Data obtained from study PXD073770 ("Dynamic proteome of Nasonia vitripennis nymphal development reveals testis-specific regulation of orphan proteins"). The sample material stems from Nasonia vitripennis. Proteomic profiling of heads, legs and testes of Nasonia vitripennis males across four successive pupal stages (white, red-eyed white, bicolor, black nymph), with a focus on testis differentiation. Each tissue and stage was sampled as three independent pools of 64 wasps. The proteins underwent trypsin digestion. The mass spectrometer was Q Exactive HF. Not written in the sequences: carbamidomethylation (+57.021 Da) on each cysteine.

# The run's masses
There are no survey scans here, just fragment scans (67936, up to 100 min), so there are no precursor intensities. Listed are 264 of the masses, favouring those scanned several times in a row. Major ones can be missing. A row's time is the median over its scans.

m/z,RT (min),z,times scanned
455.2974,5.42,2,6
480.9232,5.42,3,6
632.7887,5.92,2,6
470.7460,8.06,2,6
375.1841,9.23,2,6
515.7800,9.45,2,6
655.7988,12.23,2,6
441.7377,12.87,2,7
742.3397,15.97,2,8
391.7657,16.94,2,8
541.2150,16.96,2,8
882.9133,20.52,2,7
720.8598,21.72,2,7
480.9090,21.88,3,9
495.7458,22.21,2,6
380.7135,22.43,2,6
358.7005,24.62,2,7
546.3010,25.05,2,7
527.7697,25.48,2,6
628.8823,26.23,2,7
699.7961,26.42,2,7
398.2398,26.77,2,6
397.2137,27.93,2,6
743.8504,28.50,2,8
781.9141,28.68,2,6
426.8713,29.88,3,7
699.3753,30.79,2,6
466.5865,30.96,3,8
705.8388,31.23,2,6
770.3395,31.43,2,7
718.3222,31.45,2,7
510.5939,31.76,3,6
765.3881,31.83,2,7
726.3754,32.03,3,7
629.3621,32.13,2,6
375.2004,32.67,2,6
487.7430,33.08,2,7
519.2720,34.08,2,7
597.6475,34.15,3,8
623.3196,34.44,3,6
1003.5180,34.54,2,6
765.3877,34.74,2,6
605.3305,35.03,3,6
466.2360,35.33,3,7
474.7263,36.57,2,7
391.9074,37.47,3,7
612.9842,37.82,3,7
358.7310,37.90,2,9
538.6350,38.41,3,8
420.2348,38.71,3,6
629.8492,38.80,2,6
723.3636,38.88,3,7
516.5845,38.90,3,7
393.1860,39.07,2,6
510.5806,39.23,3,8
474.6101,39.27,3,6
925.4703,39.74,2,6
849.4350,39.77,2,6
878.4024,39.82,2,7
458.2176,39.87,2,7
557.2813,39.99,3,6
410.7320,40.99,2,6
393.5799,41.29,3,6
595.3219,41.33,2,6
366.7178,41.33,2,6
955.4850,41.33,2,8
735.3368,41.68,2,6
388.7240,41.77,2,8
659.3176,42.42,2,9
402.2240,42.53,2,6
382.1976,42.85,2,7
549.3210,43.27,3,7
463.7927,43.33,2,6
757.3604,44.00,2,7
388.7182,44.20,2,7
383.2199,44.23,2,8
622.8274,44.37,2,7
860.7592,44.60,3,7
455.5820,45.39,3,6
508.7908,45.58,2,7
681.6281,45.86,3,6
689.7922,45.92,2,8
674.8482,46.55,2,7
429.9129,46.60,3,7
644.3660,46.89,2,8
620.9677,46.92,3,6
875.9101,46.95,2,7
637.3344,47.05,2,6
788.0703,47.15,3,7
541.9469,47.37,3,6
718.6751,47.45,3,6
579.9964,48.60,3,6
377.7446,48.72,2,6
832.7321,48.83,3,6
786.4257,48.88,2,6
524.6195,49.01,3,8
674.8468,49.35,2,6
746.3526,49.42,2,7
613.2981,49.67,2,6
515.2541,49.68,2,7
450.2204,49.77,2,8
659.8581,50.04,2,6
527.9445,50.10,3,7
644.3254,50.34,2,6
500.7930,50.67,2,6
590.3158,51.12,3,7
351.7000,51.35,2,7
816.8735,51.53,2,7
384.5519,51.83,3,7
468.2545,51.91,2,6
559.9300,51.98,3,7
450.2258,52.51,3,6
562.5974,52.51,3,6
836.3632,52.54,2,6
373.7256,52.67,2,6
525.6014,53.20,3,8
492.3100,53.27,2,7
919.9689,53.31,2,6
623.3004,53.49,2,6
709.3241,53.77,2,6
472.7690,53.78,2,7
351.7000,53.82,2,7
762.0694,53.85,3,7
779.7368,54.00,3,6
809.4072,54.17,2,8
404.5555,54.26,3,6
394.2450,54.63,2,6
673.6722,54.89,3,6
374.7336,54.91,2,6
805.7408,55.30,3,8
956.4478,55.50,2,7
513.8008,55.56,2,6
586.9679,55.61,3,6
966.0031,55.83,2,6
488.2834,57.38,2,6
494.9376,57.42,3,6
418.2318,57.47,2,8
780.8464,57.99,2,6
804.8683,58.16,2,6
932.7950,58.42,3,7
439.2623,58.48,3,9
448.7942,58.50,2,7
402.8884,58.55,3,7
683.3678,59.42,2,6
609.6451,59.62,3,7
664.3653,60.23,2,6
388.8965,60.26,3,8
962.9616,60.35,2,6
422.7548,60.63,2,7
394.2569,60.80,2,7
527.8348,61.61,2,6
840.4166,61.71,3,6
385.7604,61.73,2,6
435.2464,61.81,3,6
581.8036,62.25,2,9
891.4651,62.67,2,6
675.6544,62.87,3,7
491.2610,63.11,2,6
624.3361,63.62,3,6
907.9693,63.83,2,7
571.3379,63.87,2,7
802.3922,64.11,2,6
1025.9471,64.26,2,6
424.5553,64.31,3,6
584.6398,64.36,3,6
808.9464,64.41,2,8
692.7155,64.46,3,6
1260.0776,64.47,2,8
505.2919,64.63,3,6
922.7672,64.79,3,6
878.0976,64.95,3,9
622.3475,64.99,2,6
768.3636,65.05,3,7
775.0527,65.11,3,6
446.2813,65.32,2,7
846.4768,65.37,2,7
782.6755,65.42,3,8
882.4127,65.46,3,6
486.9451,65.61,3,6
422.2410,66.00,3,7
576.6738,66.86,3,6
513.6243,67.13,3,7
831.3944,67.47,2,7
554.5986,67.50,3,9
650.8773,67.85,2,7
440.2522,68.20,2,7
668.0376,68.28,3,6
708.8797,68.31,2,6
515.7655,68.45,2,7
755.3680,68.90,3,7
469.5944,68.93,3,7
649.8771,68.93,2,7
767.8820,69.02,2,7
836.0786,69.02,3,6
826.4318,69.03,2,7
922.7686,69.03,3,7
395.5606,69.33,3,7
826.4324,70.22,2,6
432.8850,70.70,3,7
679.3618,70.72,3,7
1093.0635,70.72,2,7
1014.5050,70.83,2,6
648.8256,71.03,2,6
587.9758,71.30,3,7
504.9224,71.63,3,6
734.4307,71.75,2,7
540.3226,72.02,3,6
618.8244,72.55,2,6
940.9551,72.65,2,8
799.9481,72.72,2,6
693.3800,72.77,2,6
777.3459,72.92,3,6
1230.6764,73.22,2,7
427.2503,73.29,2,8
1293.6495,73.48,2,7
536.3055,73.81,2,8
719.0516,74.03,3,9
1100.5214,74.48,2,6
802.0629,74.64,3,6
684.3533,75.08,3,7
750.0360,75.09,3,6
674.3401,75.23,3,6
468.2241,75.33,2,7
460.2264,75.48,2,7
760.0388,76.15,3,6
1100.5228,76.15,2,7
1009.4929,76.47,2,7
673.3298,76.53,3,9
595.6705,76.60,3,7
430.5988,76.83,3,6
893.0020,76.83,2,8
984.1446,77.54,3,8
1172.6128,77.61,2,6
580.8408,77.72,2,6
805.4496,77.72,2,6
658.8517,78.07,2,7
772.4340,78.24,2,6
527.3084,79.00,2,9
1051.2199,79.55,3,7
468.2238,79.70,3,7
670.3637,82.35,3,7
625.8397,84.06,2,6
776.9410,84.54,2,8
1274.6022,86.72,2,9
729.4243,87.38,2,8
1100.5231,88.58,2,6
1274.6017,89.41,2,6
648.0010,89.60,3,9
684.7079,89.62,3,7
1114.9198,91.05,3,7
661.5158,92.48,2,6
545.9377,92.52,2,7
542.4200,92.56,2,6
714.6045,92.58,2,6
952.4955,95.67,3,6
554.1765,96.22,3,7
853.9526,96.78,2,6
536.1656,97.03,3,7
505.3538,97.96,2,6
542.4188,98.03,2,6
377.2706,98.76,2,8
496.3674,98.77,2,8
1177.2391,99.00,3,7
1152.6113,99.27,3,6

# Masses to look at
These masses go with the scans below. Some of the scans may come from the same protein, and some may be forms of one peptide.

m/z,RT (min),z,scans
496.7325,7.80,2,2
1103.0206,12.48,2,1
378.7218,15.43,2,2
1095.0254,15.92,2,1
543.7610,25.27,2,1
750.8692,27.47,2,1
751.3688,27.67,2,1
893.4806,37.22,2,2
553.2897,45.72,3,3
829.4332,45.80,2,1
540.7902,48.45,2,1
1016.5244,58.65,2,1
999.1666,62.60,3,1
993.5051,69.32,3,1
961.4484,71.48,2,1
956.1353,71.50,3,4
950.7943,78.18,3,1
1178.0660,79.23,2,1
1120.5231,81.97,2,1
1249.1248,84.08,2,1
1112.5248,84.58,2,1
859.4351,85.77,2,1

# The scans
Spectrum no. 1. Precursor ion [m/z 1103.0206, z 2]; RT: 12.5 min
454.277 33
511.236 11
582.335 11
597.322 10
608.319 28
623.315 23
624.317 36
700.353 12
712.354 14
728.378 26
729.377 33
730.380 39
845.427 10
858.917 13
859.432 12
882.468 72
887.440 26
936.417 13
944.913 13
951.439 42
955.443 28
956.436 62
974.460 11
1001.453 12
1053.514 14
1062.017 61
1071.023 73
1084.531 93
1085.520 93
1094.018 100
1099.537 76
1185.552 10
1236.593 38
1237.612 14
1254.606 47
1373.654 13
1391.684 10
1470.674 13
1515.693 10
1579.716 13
Best match: GVAM[+15.9949]NPVEHPHGGGNH[+15.9949]QHIGK
Match confidence: 35%
Also possible: something unlisted - 65%
Peak labels:
- 454.277: y4
- 582.335: y5
- 858.917: y16^2+
- 887.440: b9-CH4SO
- 936.417: b18-NH3^2+
- 944.913: b18^2+
- 951.439: b9
- 1001.453: b19^2+
- 1071.023: prec-CH4SO^2+
- 1094.018: prec-H2O^2+
- 1185.552: b11
- 1254.606: y12
- 1391.684: y13
- 1470.674: b15

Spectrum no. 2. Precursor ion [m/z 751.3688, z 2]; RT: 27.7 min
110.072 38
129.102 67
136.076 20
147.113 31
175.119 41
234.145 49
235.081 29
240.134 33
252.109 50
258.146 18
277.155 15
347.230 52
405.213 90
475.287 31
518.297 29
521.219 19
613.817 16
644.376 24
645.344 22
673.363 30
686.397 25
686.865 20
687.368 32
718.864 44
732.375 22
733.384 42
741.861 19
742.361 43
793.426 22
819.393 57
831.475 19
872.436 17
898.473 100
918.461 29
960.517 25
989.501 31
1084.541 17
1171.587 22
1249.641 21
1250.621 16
Best match: NHCLYESHLISK as its M+1 isotope
Match confidence: 70%
Also possible: something unlisted - 30%
Peak labels:
- 110.072: imm(H)
- 129.102: y1-H2O
- 136.076: imm(Y)
- 147.113: y1
- 234.145: y2
- 235.081: b2-NH3
- 252.109: b2
- 347.230: y3
- 521.219: b8^2+
- 741.861: prec-H2O^2+
- 742.361: prec-NH3^2+
- 1249.641: y10

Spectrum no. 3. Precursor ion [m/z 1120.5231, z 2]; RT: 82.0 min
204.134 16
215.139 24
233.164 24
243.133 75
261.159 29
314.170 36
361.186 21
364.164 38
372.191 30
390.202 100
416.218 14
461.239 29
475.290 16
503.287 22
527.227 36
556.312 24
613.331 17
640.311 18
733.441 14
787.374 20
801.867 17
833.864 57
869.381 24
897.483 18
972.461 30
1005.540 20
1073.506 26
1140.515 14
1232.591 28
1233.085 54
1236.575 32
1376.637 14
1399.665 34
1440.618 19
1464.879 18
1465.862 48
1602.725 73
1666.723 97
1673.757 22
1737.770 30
Best match: ELFIAPEGM[+15.9949]YTGQFLYCGK
Match confidence: 99%
Peak labels:
- 204.134: y2
- 215.139: a2
- 233.164: int(LF-CO)
- 243.133: b2
- 261.159: int(LF)
- 364.164: y3
- 372.191: b3-H2O
- 390.202: b3
- 475.290: a4
- 503.287: b4
- 527.227: y4
- 556.312: b5-H2O
- 640.311: y5
- 787.374: y6
- 801.867: y14-CH4SO^2+
- 833.864: y14^2+
- 869.381: y15^2+
- 972.461: y8
- 1073.506: y9
- 1236.575: y10
- 1376.637: y12-CH4SO
- 1440.618: y12
- 1602.725: y14-CH4SO
- 1666.723: y14
- 1673.757: y15-CH4SO
- 1737.770: y15

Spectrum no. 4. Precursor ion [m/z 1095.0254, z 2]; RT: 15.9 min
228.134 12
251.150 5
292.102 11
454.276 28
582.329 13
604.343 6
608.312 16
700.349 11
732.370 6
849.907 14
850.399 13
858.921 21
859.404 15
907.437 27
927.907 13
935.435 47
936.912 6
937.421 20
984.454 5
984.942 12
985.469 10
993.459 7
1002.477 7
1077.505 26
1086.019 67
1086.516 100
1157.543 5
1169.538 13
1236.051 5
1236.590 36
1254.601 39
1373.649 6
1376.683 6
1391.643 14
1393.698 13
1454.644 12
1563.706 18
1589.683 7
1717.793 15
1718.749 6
Best match: GVAMNPVEHPHGGGNH[+15.9949]QHIGK
Match confidence: 85%
Also possible: something unlisted - 15%
Peak labels:
- 228.134: b3
- 251.150: int(HI)
- 454.276: y4
- 582.329: y5
- 849.907: y16-H2O^2+
- 850.399: y16-NH3^2+
- 858.921: y16^2+
- 907.437: y17-NH3^2+
- 927.907: b18-H2O^2+
- 935.435: b9
- 936.912: b18^2+
- 984.454: b19-H2O^2+
- 984.942: b19-NH3^2+
- 993.459: b19^2+
- 1086.019: prec-H2O^2+
- 1086.516: prec-NH3^2+
- 1157.543: y11
- 1169.538: b11
- 1254.601: y12
- 1391.643: y13
- 1454.644: b15
- 1589.683: b16-H2O
- 1717.793: b17-H2O
- 1718.749: b17-NH3

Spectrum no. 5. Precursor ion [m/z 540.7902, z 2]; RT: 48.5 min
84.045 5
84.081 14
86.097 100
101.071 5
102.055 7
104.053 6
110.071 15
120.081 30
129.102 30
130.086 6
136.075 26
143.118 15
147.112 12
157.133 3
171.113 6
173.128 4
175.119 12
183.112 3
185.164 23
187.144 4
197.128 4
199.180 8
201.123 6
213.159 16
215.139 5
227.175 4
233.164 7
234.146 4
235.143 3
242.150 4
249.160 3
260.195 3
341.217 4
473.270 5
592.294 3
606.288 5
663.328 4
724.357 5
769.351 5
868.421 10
Best match: IVVYMNVDK
Match confidence: 99%
Peak labels:
- 84.081: imm(K-NH3)
- 86.097: imm(L/I)
- 104.053: imm(M)
- 129.102: y1-H2O
- 130.086: y1-NH3
- 136.075: imm(Y)
- 147.112: y1
- 185.164: a2
- 213.159: b2
- 606.288: y5
- 769.351: y6
- 868.421: y7

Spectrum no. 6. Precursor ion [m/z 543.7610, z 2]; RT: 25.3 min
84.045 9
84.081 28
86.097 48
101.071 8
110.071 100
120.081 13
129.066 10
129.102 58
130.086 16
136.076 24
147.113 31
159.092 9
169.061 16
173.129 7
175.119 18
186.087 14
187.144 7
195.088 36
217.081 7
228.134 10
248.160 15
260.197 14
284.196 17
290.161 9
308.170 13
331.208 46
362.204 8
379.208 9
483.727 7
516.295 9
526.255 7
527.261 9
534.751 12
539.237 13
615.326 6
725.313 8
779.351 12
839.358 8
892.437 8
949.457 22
Best match: HGLACWNTK
Match confidence: 99%
Peak labels:
- 84.081: imm(K-NH3)
- 86.097: imm(L/I)
- 110.071: imm(H)
- 129.102: y1-H2O
- 130.086: y1-NH3
- 147.113: y1
- 159.092: imm(W)
- 195.088: b2
- 248.160: y2
- 290.161: b3-H2O
- 308.170: b3
- 362.204: y3
- 379.208: b4
- 534.751: prec-H2O^2+
- 539.237: b5
- 725.313: b6
- 779.351: y6
- 839.358: b7
- 892.437: y7
- 949.457: y8

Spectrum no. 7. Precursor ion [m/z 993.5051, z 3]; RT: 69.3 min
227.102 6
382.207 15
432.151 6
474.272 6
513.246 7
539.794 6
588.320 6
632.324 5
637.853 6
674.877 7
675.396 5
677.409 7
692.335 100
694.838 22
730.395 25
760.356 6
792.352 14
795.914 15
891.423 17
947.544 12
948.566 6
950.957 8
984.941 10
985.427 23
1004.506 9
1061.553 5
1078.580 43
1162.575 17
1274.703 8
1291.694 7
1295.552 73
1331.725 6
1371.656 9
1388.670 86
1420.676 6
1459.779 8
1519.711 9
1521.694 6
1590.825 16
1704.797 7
Best match: KANLHIGNVMPVGQMPEGTIVCNLEEK
Match confidence: 99%
Peak labels:
- 227.102: int(PE)
- 382.207: int(PVGQ)
- 474.272: b9^2+
- 513.246: int(PVGQM)
- 539.794: b10^2+
- 588.320: b11^2+
- 632.324: y5
- 637.853: b12^2+
- 677.409: b6
- 694.838: y12^2+
- 730.395: b14^2+
- 760.356: y13^2+
- 792.352: y6
- 795.914: b15^2+
- 891.423: y7
- 947.544: b9
- 950.957: y17^2+
- 1004.506: y8
- 1061.553: b10-NH3
- 1078.580: b10
- 1162.575: y10
- 1274.703: b12
- 1331.725: b13
- 1371.656: y12-NH3
- 1388.670: y12
- 1459.779: b14
- 1519.711: y13
- 1590.825: b15
- 1704.797: y15

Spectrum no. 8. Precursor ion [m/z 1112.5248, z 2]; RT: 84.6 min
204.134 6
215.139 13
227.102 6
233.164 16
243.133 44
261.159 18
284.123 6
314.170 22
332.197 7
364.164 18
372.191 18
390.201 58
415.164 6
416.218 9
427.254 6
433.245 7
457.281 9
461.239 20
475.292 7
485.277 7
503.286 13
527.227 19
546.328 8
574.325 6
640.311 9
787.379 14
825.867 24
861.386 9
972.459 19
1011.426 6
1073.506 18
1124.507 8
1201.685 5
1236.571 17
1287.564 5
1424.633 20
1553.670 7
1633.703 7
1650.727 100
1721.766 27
Against scan 3, the neutral mass is about 16.00 Da lighter. Recurring here: scan 3's y2, y3, y4, y5, y6, y8, y9 and y10. Shifted by that mass, divided by the ion's charge: that scan's y12 to 1424.633, y14 to 1650.727, y14^2+ to 825.867, y15 to 1721.766, y15^2+ to 861.386.
Best match: ELFIAPEGMYTGQFLYCGK
Match confidence: 99%
Peak labels:
- 204.134: y2
- 215.139: a2
- 227.102: int(PE)
- 233.164: int(LF-CO)
- 243.133: b2
- 261.159: int(LF)
- 284.123: int(PEG)
- 332.197: int(FIA)
- 364.164: y3
- 372.191: b3-H2O
- 390.201: b3
- 415.164: int(PEGM)
- 475.292: a4
- 485.277: b4-H2O
- 503.286: b4
- 527.227: y4
- 546.328: a5
- 574.325: b5
- 640.311: y5
- 787.379: y6
- 825.867: y14^2+
- 861.386: y15^2+
- 972.459: y8
- 1073.506: y9
- 1236.571: y10
- 1424.633: y12
- 1553.670: y13
- 1633.703: y14-NH3
- 1650.727: y14
- 1721.766: y15

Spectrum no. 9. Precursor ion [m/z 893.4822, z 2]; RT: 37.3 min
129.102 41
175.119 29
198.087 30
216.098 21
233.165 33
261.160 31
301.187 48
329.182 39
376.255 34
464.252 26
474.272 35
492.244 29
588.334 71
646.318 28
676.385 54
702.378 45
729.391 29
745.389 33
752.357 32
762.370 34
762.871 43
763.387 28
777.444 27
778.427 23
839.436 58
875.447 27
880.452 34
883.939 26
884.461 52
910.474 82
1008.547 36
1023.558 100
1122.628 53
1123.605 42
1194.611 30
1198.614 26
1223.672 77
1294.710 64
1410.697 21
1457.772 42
Best match: ASGLYATVIAHNPDTKK
Match confidence: 99%
Peak labels:
- 129.102: y1-H2O
- 198.087: b3-H2O
- 216.098: b3
- 301.187: a4
- 329.182: b4
- 376.255: y3
- 464.252: a5
- 492.244: b5
- 588.334: y5
- 646.318: b7-H2O
- 702.378: y6
- 729.391: y13^2+
- 745.389: b8-H2O
- 839.436: y7
- 910.474: y8
- 1023.558: y9
- 1122.628: y10
- 1198.614: b12
- 1223.672: y11
- 1294.710: y12
- 1410.697: b14
- 1457.772: y13
Further peaks fit a co-eluting peptide: FLAEEADKKYDEVAR [z=2] - y1 175.119, b2 261.160, y6 752.357, y7 880.452, y8 1008.547, y10 1194.611

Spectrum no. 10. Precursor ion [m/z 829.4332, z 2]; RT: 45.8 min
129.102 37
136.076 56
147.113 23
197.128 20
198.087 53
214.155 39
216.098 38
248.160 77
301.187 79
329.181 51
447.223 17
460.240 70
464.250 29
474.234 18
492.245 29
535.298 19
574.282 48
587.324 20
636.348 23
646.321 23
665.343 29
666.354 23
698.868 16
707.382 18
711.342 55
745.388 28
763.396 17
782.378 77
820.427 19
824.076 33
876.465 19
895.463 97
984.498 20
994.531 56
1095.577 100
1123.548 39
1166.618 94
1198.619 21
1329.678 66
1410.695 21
Against scan 9, the neutral mass is about 128.10 Da lighter. Shared peaks include that scan's b3, b4, b5, b12 and b14. Moved by the same mass: scan 9's y3 to 248.160 (y2 here), y5 to 460.240 (y4 here), y6 to 574.282 (y5 here), y7 to 711.342 (y6 here), y8 to 782.378 (y7 here).
Best match: ASGLYATVIAHNPDTK
Match confidence: 99%
Peak labels:
- 129.102: y1-H2O
- 136.076: imm(Y)
- 147.113: y1
- 198.087: b3-H2O
- 216.098: b3
- 248.160: y2
- 301.187: a4
- 329.181: b4
- 460.240: y4
- 464.250: a5
- 474.234: b5-H2O
- 492.245: b5
- 574.282: y5
- 646.321: b7-H2O
- 665.343: y12^2+
- 711.342: y6
- 745.388: b8-H2O
- 763.396: b8
- 782.378: y7
- 820.427: prec-H2O^2+
- 895.463: y8
- 994.531: y9
- 1095.577: y10
- 1166.618: y11
- 1198.619: b12
- 1329.678: y12
- 1410.695: b14

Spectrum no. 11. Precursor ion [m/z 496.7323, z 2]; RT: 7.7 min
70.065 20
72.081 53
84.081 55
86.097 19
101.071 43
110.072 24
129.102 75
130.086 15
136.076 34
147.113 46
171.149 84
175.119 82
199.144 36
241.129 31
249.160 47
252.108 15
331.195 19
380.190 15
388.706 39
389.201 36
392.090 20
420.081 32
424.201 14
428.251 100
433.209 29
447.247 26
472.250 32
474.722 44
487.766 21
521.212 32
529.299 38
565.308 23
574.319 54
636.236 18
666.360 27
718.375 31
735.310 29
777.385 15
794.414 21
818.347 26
Best match: TRVDACDR
Match confidence: 99%
Peak labels:
- 72.081: imm(V)
- 175.119: y1
- 241.129: b2-NH3
- 252.108: y4-H2O^2+
- 472.250: b4
- 521.212: y4
- 636.236: y5
- 735.310: y6
- 818.347: b7
Further peaks fit a co-eluting peptide: VVQHTPPSK [z=2] - y1 147.113, b2 199.144, y3 331.195, y4 428.251, y5 529.299, b5 565.308, y6 666.360, y7 794.414

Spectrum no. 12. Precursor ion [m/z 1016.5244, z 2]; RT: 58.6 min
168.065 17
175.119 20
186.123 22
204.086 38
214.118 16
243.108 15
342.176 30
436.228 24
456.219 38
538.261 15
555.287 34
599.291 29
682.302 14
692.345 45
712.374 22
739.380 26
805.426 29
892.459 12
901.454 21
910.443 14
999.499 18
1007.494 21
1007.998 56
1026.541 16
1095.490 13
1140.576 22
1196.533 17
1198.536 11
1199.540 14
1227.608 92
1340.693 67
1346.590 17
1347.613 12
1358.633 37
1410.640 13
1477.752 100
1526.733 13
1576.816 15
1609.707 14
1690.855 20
Best match: NVQNVHLSNSNILYFNR
Match confidence: 99%
Peak labels:
- 175.119: y1
- 186.123: a2
- 214.118: b2
- 243.108: int(QN)
- 342.176: b3
- 436.228: y3
- 456.219: b4
- 538.261: b5-NH3
- 555.287: b5
- 599.291: y4
- 692.345: b6
- 712.374: y5
- 739.380: y12^2+
- 805.426: b7
- 892.459: b8
- 901.454: y15-NH3^2+
- 1007.998: prec-NH3^2+
- 1026.541: y8
- 1140.576: y9
- 1227.608: y10
- 1340.693: y11
- 1477.752: y12
- 1576.816: y13
- 1690.855: y14

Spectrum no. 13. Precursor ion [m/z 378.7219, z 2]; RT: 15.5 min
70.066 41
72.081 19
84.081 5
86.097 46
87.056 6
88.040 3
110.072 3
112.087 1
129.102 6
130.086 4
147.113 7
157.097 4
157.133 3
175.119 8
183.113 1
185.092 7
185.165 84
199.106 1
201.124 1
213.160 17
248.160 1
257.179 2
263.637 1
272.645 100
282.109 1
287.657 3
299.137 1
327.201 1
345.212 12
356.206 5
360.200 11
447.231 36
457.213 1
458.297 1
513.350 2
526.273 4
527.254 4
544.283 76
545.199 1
Best match: VIPSANR
Match confidence: 85%
Also possible: something unlisted - 15%
Peak labels:
- 70.066: imm(P)
- 72.081: imm(V)
- 86.097: imm(L/I)
- 87.056: imm(N)
- 112.087: imm(R-NH3)
- 157.097: int(PS-CO)
- 175.119: y1
- 185.092: int(PS)
- 185.165: a2
- 213.160: b2
- 263.637: y5-H2O^2+
- 272.645: y5^2+
- 360.200: y3
- 447.231: y4
- 526.273: y5-H2O
- 527.254: y5-NH3
- 544.283: y5

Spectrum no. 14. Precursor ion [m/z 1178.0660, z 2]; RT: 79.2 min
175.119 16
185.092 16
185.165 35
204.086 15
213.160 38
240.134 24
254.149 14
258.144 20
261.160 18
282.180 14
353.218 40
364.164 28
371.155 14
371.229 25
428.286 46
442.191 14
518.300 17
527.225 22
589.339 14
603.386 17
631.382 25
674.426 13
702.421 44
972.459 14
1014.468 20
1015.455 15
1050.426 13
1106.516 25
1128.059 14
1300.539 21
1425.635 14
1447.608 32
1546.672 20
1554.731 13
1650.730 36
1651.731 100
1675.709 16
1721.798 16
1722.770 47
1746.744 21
Best match: KELFIAPEGMYTGQFLYCGK as its M+3 isotope
Match confidence: 50%
Also possible: KELFIAPEGMYTGQ[+0.9840]FLYCGK as its M+2 isotope - 40%
The 1 Da shift has two readings: isotope or deamidation.
Peak labels, assuming the first:
- 240.134: b2-H2O
- 258.144: b2
- 282.180: int(IAP)
- 353.218: b3-H2O
- 364.164: y3
- 371.229: b3
- 518.300: b4
- 527.225: y4
- 603.386: a5
- 631.382: b5
- 674.426: a6
- 702.421: b6
- 972.459: y8
- 1650.730: y14
- 1651.731: y14 M+1

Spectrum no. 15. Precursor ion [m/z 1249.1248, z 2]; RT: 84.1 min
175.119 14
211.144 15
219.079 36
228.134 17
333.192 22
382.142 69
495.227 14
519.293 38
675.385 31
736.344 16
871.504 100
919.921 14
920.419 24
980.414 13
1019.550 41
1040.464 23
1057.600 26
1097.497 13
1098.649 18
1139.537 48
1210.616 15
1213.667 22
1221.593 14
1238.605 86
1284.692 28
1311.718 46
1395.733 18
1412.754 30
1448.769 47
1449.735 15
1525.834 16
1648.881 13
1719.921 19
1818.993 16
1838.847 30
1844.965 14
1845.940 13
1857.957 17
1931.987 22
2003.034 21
Best match: M[+15.9949]AYIASGDFIQADNLPVGVSVWK
Match confidence: 99%
Peak labels:
- 211.144: int(LP)
- 219.079: b2
- 228.134: int(NL)
- 333.192: y2
- 382.142: b3
- 495.227: b4
- 519.293: y4
- 675.385: y6
- 871.504: y8
- 1098.649: y10
- 1213.667: y11
- 1284.692: y12
- 1395.733: y13-NH3
- 1412.754: y13
- 1525.834: y14
- 1844.965: y17
- 1931.987: y18
- 2003.034: y19

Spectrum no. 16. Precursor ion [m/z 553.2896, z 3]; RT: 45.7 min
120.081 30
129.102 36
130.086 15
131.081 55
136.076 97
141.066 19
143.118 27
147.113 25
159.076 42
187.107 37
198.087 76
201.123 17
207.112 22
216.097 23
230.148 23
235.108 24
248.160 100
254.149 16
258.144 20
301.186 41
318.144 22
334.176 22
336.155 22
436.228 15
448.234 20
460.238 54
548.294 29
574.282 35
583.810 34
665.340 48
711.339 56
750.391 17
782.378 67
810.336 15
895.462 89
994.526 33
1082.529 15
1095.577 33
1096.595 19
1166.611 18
The same neutral mass as scan 10, in a different charge state and at about the same time. The peaks in common include scan 10's y5, y6, y7, y8, y9, y10, y11 and y12^2+.
Best match: ASGLYATVIAHNPDTK
Match confidence: 99%
Peak labels:
- 129.102: y1-H2O
- 130.086: y1-NH3
- 131.081: a2
- 136.076: imm(Y)
- 141.066: b2-H2O
- 147.113: y1
- 159.076: b2
- 198.087: b3-H2O
- 201.123: int(TV)
- 207.112: int(YA-CO)
- 216.097: b3
- 230.148: y2-H2O
- 235.108: int(YA)
- 248.160: y2
- 258.144: int(SGL)
- 318.144: int(YAT-H2O)
- 334.176: int(GLY)
- 336.155: int(YAT)
- 436.228: int(IAHN)
- 448.234: y8^2+
- 460.238: y4
- 548.294: y10^2+
- 574.282: y5
- 583.810: y11^2+
- 665.340: y12^2+
- 711.339: y6
- 750.391: y14^2+
- 782.378: y7
- 895.462: y8
- 994.526: y9
- 1095.577: y10
- 1166.611: y11

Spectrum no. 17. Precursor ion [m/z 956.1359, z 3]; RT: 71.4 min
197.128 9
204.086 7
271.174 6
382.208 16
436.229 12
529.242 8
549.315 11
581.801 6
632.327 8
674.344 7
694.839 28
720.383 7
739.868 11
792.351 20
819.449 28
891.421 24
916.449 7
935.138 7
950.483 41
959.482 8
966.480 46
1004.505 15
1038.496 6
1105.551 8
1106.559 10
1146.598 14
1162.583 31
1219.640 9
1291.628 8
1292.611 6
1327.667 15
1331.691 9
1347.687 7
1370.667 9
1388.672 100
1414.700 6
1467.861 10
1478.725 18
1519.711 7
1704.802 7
Relative to scan 7, this peptide measures about 112.11 Da lighter. Recurring here: scan 7's y5, y6, y7, y8, y12, y12^2+ and y13. Moved by the same mass, divided by the ion's charge: that scan's b10 to 966.480 (b9 here), b12 to 1162.583 (b11 here), b12^2+ to 581.801 (b11^2+ here), b13 to 1219.640 (b12 here), b14 to 1347.687 (b13 here).
Best match: ANLHIGNVM[+15.9949]PVGQMPEGTIVCNLEEK
Match confidence: 98%
Peak labels:
- 197.128: int(PV)
- 271.174: a3
- 382.208: int(PVGQ)
- 436.229: b4
- 549.315: b5
- 581.801: b11^2+
- 632.327: y5
- 674.344: b13^2+
- 694.839: y12^2+
- 720.383: b7
- 739.868: b14^2+
- 792.351: y6
- 819.449: b8
- 891.421: y7
- 966.480: b9
- 1004.505: y8
- 1105.551: y9
- 1106.559: y9 M+1
- 1162.583: b11
- 1219.640: b12
- 1291.628: y11
- 1347.687: b13
- 1370.667: y12-H2O
- 1388.672: y12
- 1478.725: b14
- 1519.711: y13
- 1704.802: b16

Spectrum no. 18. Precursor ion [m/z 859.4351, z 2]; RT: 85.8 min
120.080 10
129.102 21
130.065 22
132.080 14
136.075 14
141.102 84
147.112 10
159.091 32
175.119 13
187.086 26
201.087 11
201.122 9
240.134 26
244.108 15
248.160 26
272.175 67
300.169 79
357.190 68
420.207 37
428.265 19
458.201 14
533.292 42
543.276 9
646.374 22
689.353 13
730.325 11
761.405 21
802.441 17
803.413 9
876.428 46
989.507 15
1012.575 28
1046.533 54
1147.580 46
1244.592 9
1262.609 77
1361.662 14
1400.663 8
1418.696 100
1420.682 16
Best match: LWGVDTGIDDILGDTK
Match confidence: 99%
Peak labels:
- 129.102: y1-H2O
- 147.112: y1
- 159.091: imm(W)
- 244.108: int(WG)
- 248.160: y2
- 272.175: a2
- 300.169: b2
- 357.190: b3
- 420.207: y4
- 458.201: int(WGVD)
- 533.292: y5
- 646.374: y6
- 761.405: y7
- 876.428: y8
- 989.507: y9
- 1046.533: y10
- 1147.580: y11
- 1244.592: y12-H2O
- 1262.609: y12
- 1361.662: y13
- 1418.696: y14

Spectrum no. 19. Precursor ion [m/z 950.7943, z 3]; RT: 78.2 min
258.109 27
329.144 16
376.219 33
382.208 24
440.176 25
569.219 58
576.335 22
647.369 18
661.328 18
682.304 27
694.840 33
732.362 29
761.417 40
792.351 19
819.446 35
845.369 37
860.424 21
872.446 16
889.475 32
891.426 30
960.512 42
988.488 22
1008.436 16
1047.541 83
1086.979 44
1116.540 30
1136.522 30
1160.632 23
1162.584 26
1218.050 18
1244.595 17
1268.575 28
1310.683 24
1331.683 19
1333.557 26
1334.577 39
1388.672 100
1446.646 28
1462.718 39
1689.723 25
Relative to scan 17, the neutral mass is about 16.02 Da lighter. The peaks in common include that scan's b8, y6, y7, y12 and y12^2+. Shifted by that mass: scan 17's b13 to 1331.683, b14 to 1462.718.
Best match: ANLHIGNVMPVGQMPEGTIVCNLEEK
Match confidence: 90%
Peak labels:
- 382.208: int(PVGQ)
- 694.840: y12^2+
- 792.351: y6
- 819.446: b8
- 891.426: y7
- 1047.541: b10
- 1162.584: y10
- 1331.683: b13
- 1388.672: y12
- 1462.718: b14
Further peaks fit a co-eluting peptide: AIMTYVSCYYHAFQGAQQAETAANR [z=3] - y6 661.328, y7 732.362, y8 860.424, y11 1116.540, y12 1244.595

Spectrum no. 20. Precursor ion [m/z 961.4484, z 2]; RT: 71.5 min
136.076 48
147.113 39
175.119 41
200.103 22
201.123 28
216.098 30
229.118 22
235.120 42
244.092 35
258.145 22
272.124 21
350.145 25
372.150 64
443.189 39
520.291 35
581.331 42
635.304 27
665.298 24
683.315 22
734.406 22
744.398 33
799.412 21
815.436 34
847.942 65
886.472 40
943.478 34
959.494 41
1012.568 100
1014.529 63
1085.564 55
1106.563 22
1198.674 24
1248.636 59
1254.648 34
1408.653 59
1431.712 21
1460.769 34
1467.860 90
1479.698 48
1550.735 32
Best match: NEQAACYAAQAYGYLTK
Match confidence: 90%
Peak labels:
- 136.076: imm(Y)
- 147.113: y1
- 200.103: int(QA)
- 216.098: a2
- 244.092: b2
- 372.150: b3
- 443.189: b4
- 581.331: y5
- 744.398: y6
- 815.436: y7
- 943.478: y8
- 1014.529: y9
- 1085.564: y10
- 1248.636: y11
- 1408.653: y12
- 1479.698: y13
- 1550.735: y14

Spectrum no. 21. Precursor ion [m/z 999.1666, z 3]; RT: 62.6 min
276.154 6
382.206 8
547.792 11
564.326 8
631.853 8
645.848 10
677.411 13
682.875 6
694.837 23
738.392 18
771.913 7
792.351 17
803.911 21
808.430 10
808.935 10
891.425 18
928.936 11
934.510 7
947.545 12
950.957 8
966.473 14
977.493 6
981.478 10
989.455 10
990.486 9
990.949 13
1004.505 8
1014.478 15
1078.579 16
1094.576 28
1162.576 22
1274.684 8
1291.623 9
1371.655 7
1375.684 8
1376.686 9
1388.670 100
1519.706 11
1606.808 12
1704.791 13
Best match: KANLHIGNVM[+15.9949]PVGQMPEGTIVCNLEEK as its M+1 isotope
Match confidence: 99%
Peak labels:
- 276.154: y2
- 382.206: int(PVGQ)
- 547.792: b10^2+
- 564.326: b5
- 645.848: b12^2+
- 677.411: b6
- 694.837: y12^2+
- 738.392: b14^2+
- 792.351: y6
- 803.911: b15^2+
- 891.425: y7
- 947.545: b9
- 950.957: y17^2+
- 977.493: prec-CH4SO^3+
- 1004.505: y8
- 1094.576: b10
- 1162.576: y10
- 1291.623: y11
- 1371.655: y12-NH3
- 1388.670: y12
- 1519.706: y13
- 1606.808: b15
- 1704.791: y15

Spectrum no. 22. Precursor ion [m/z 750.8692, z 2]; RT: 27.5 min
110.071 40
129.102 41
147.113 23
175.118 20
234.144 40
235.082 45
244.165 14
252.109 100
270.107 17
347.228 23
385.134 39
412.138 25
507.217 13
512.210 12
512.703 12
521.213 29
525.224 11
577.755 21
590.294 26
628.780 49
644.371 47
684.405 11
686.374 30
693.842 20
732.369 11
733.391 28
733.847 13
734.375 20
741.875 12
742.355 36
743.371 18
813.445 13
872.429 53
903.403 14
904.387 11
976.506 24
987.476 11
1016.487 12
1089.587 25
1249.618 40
Best match: NHCLYESHLISK
Match confidence: 99%
Peak labels:
- 110.071: imm(H)
- 129.102: y1-H2O
- 147.113: y1
- 234.144: y2
- 235.082: b2-NH3
- 252.109: b2
- 347.228: y3
- 412.138: b3
- 507.217: b4-H2O
- 512.210: b8-H2O^2+
- 512.703: b8-NH3^2+
- 521.213: b8^2+
- 525.224: b4
- 577.755: b9^2+
- 684.405: y6
- 693.842: y11^2+
- 742.355: prec-NH3^2+
- 813.445: y7
- 976.506: y8
- 1089.587: y9
- 1249.618: y10

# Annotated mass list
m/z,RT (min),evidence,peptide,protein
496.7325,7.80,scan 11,TRVDACDR,Bee-milk protein (A0A7M6UFA6)
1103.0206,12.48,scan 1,GVAM[+15.9949]NPVEHPHGGGNH[+15.9949]QHIGK (only a guess),"Large ribosomal subunit protein uL2 (K7IWL3), if the peptide is right"
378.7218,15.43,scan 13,VIPSANR,Large ribosomal subunit protein uL2 (K7IWL3)
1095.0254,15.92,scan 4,GVAMNPVEHPHGGGNH[+15.9949]QHIGK,Large ribosomal subunit protein uL2 (K7IWL3)
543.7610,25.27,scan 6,HGLACWNTK,Bee-milk protein (A0A7M6UFA6)
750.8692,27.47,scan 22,NHCLYESHLISK,Uncharacterized protein (A0A7M7LKT4)
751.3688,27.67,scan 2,NHCLYESHLISK as its M+1 isotope (uncertain),"Uncharacterized protein (A0A7M7LKT4), if the peptide is right"
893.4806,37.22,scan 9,ASGLYATVIAHNPDTKK,Large ribosomal subunit protein uL2 (K7IWL3)
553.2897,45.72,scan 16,ASGLYATVIAHNPDTK,Large ribosomal subunit protein uL2 (K7IWL3)
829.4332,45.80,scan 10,ASGLYATVIAHNPDTK,Large ribosomal subunit protein uL2 (K7IWL3)
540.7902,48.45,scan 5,IVVYMNVDK,Uncharacterized protein (A0A7M7LKT4)
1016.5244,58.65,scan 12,NVQNVHLSNSNILYFNR,Uncharacterized protein (A0A7M7LKT4)
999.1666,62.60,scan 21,KANLHIGNVM[+15.9949]PVGQMPEGTIVCNLEEK as its M+1 isotope,Large ribosomal subunit protein uL2 (K7IWL3)
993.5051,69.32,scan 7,KANLHIGNVMPVGQMPEGTIVCNLEEK,Large ribosomal subunit protein uL2 (K7IWL3)
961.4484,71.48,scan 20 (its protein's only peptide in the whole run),NEQAACYAAQAYGYLTK,2-hydroxyacyl-CoA lyase (A0A7M7G927) (rests on one peptide)
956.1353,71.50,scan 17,ANLHIGNVM[+15.9949]PVGQMPEGTIVCNLEEK,Large ribosomal subunit protein uL2 (K7IWL3)
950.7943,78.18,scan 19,ANLHIGNVMPVGQMPEGTIVCNLEEK,Large ribosomal subunit protein uL2 (K7IWL3)
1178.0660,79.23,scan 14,KELFIAPEGMYTGQFLYCGK as its M+3 isotope (uncertain),Large ribosomal subunit protein uL2 (K7IWL3)
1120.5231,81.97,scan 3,ELFIAPEGM[+15.9949]YTGQFLYCGK,Large ribosomal subunit protein uL2 (K7IWL3)
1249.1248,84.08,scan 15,M[+15.9949]AYIASGDFIQADNLPVGVSVWK,Bee-milk protein (A0A7M6UFA6)
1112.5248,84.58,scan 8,ELFIAPEGMYTGQFLYCGK,Large ribosomal subunit protein uL2 (K7IWL3)
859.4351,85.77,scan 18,LWGVDTGIDDILGDTK,Bee-milk protein (A0A7M6UFA6)

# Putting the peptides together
- Scans 3, 4, 7, 8, 9, 10, 13, 14, 16, 17, 19 and 21: 8 peptides of Large ribosomal subunit protein uL2 (100118050, K7IWL3). These scans cover residues 73-119, 129-145, 157-163 and 201-221 of its 257 residues. Scan 1 may belong here too.
- Scans 5, 12 and 22: 3 peptides of Uncharacterized protein (A0A7M7LKT4). These scans cover residues 674-690, 717-728 and 799-807 of its 819 residues. Scan 2 may belong here too.
- Scans 6, 11, 15 and 18: 4 peptides of Bee-milk protein (100116091, A0A7M6UFA6). These scans cover residues 38-60, 118-141 and 322-330 of its 400 residues.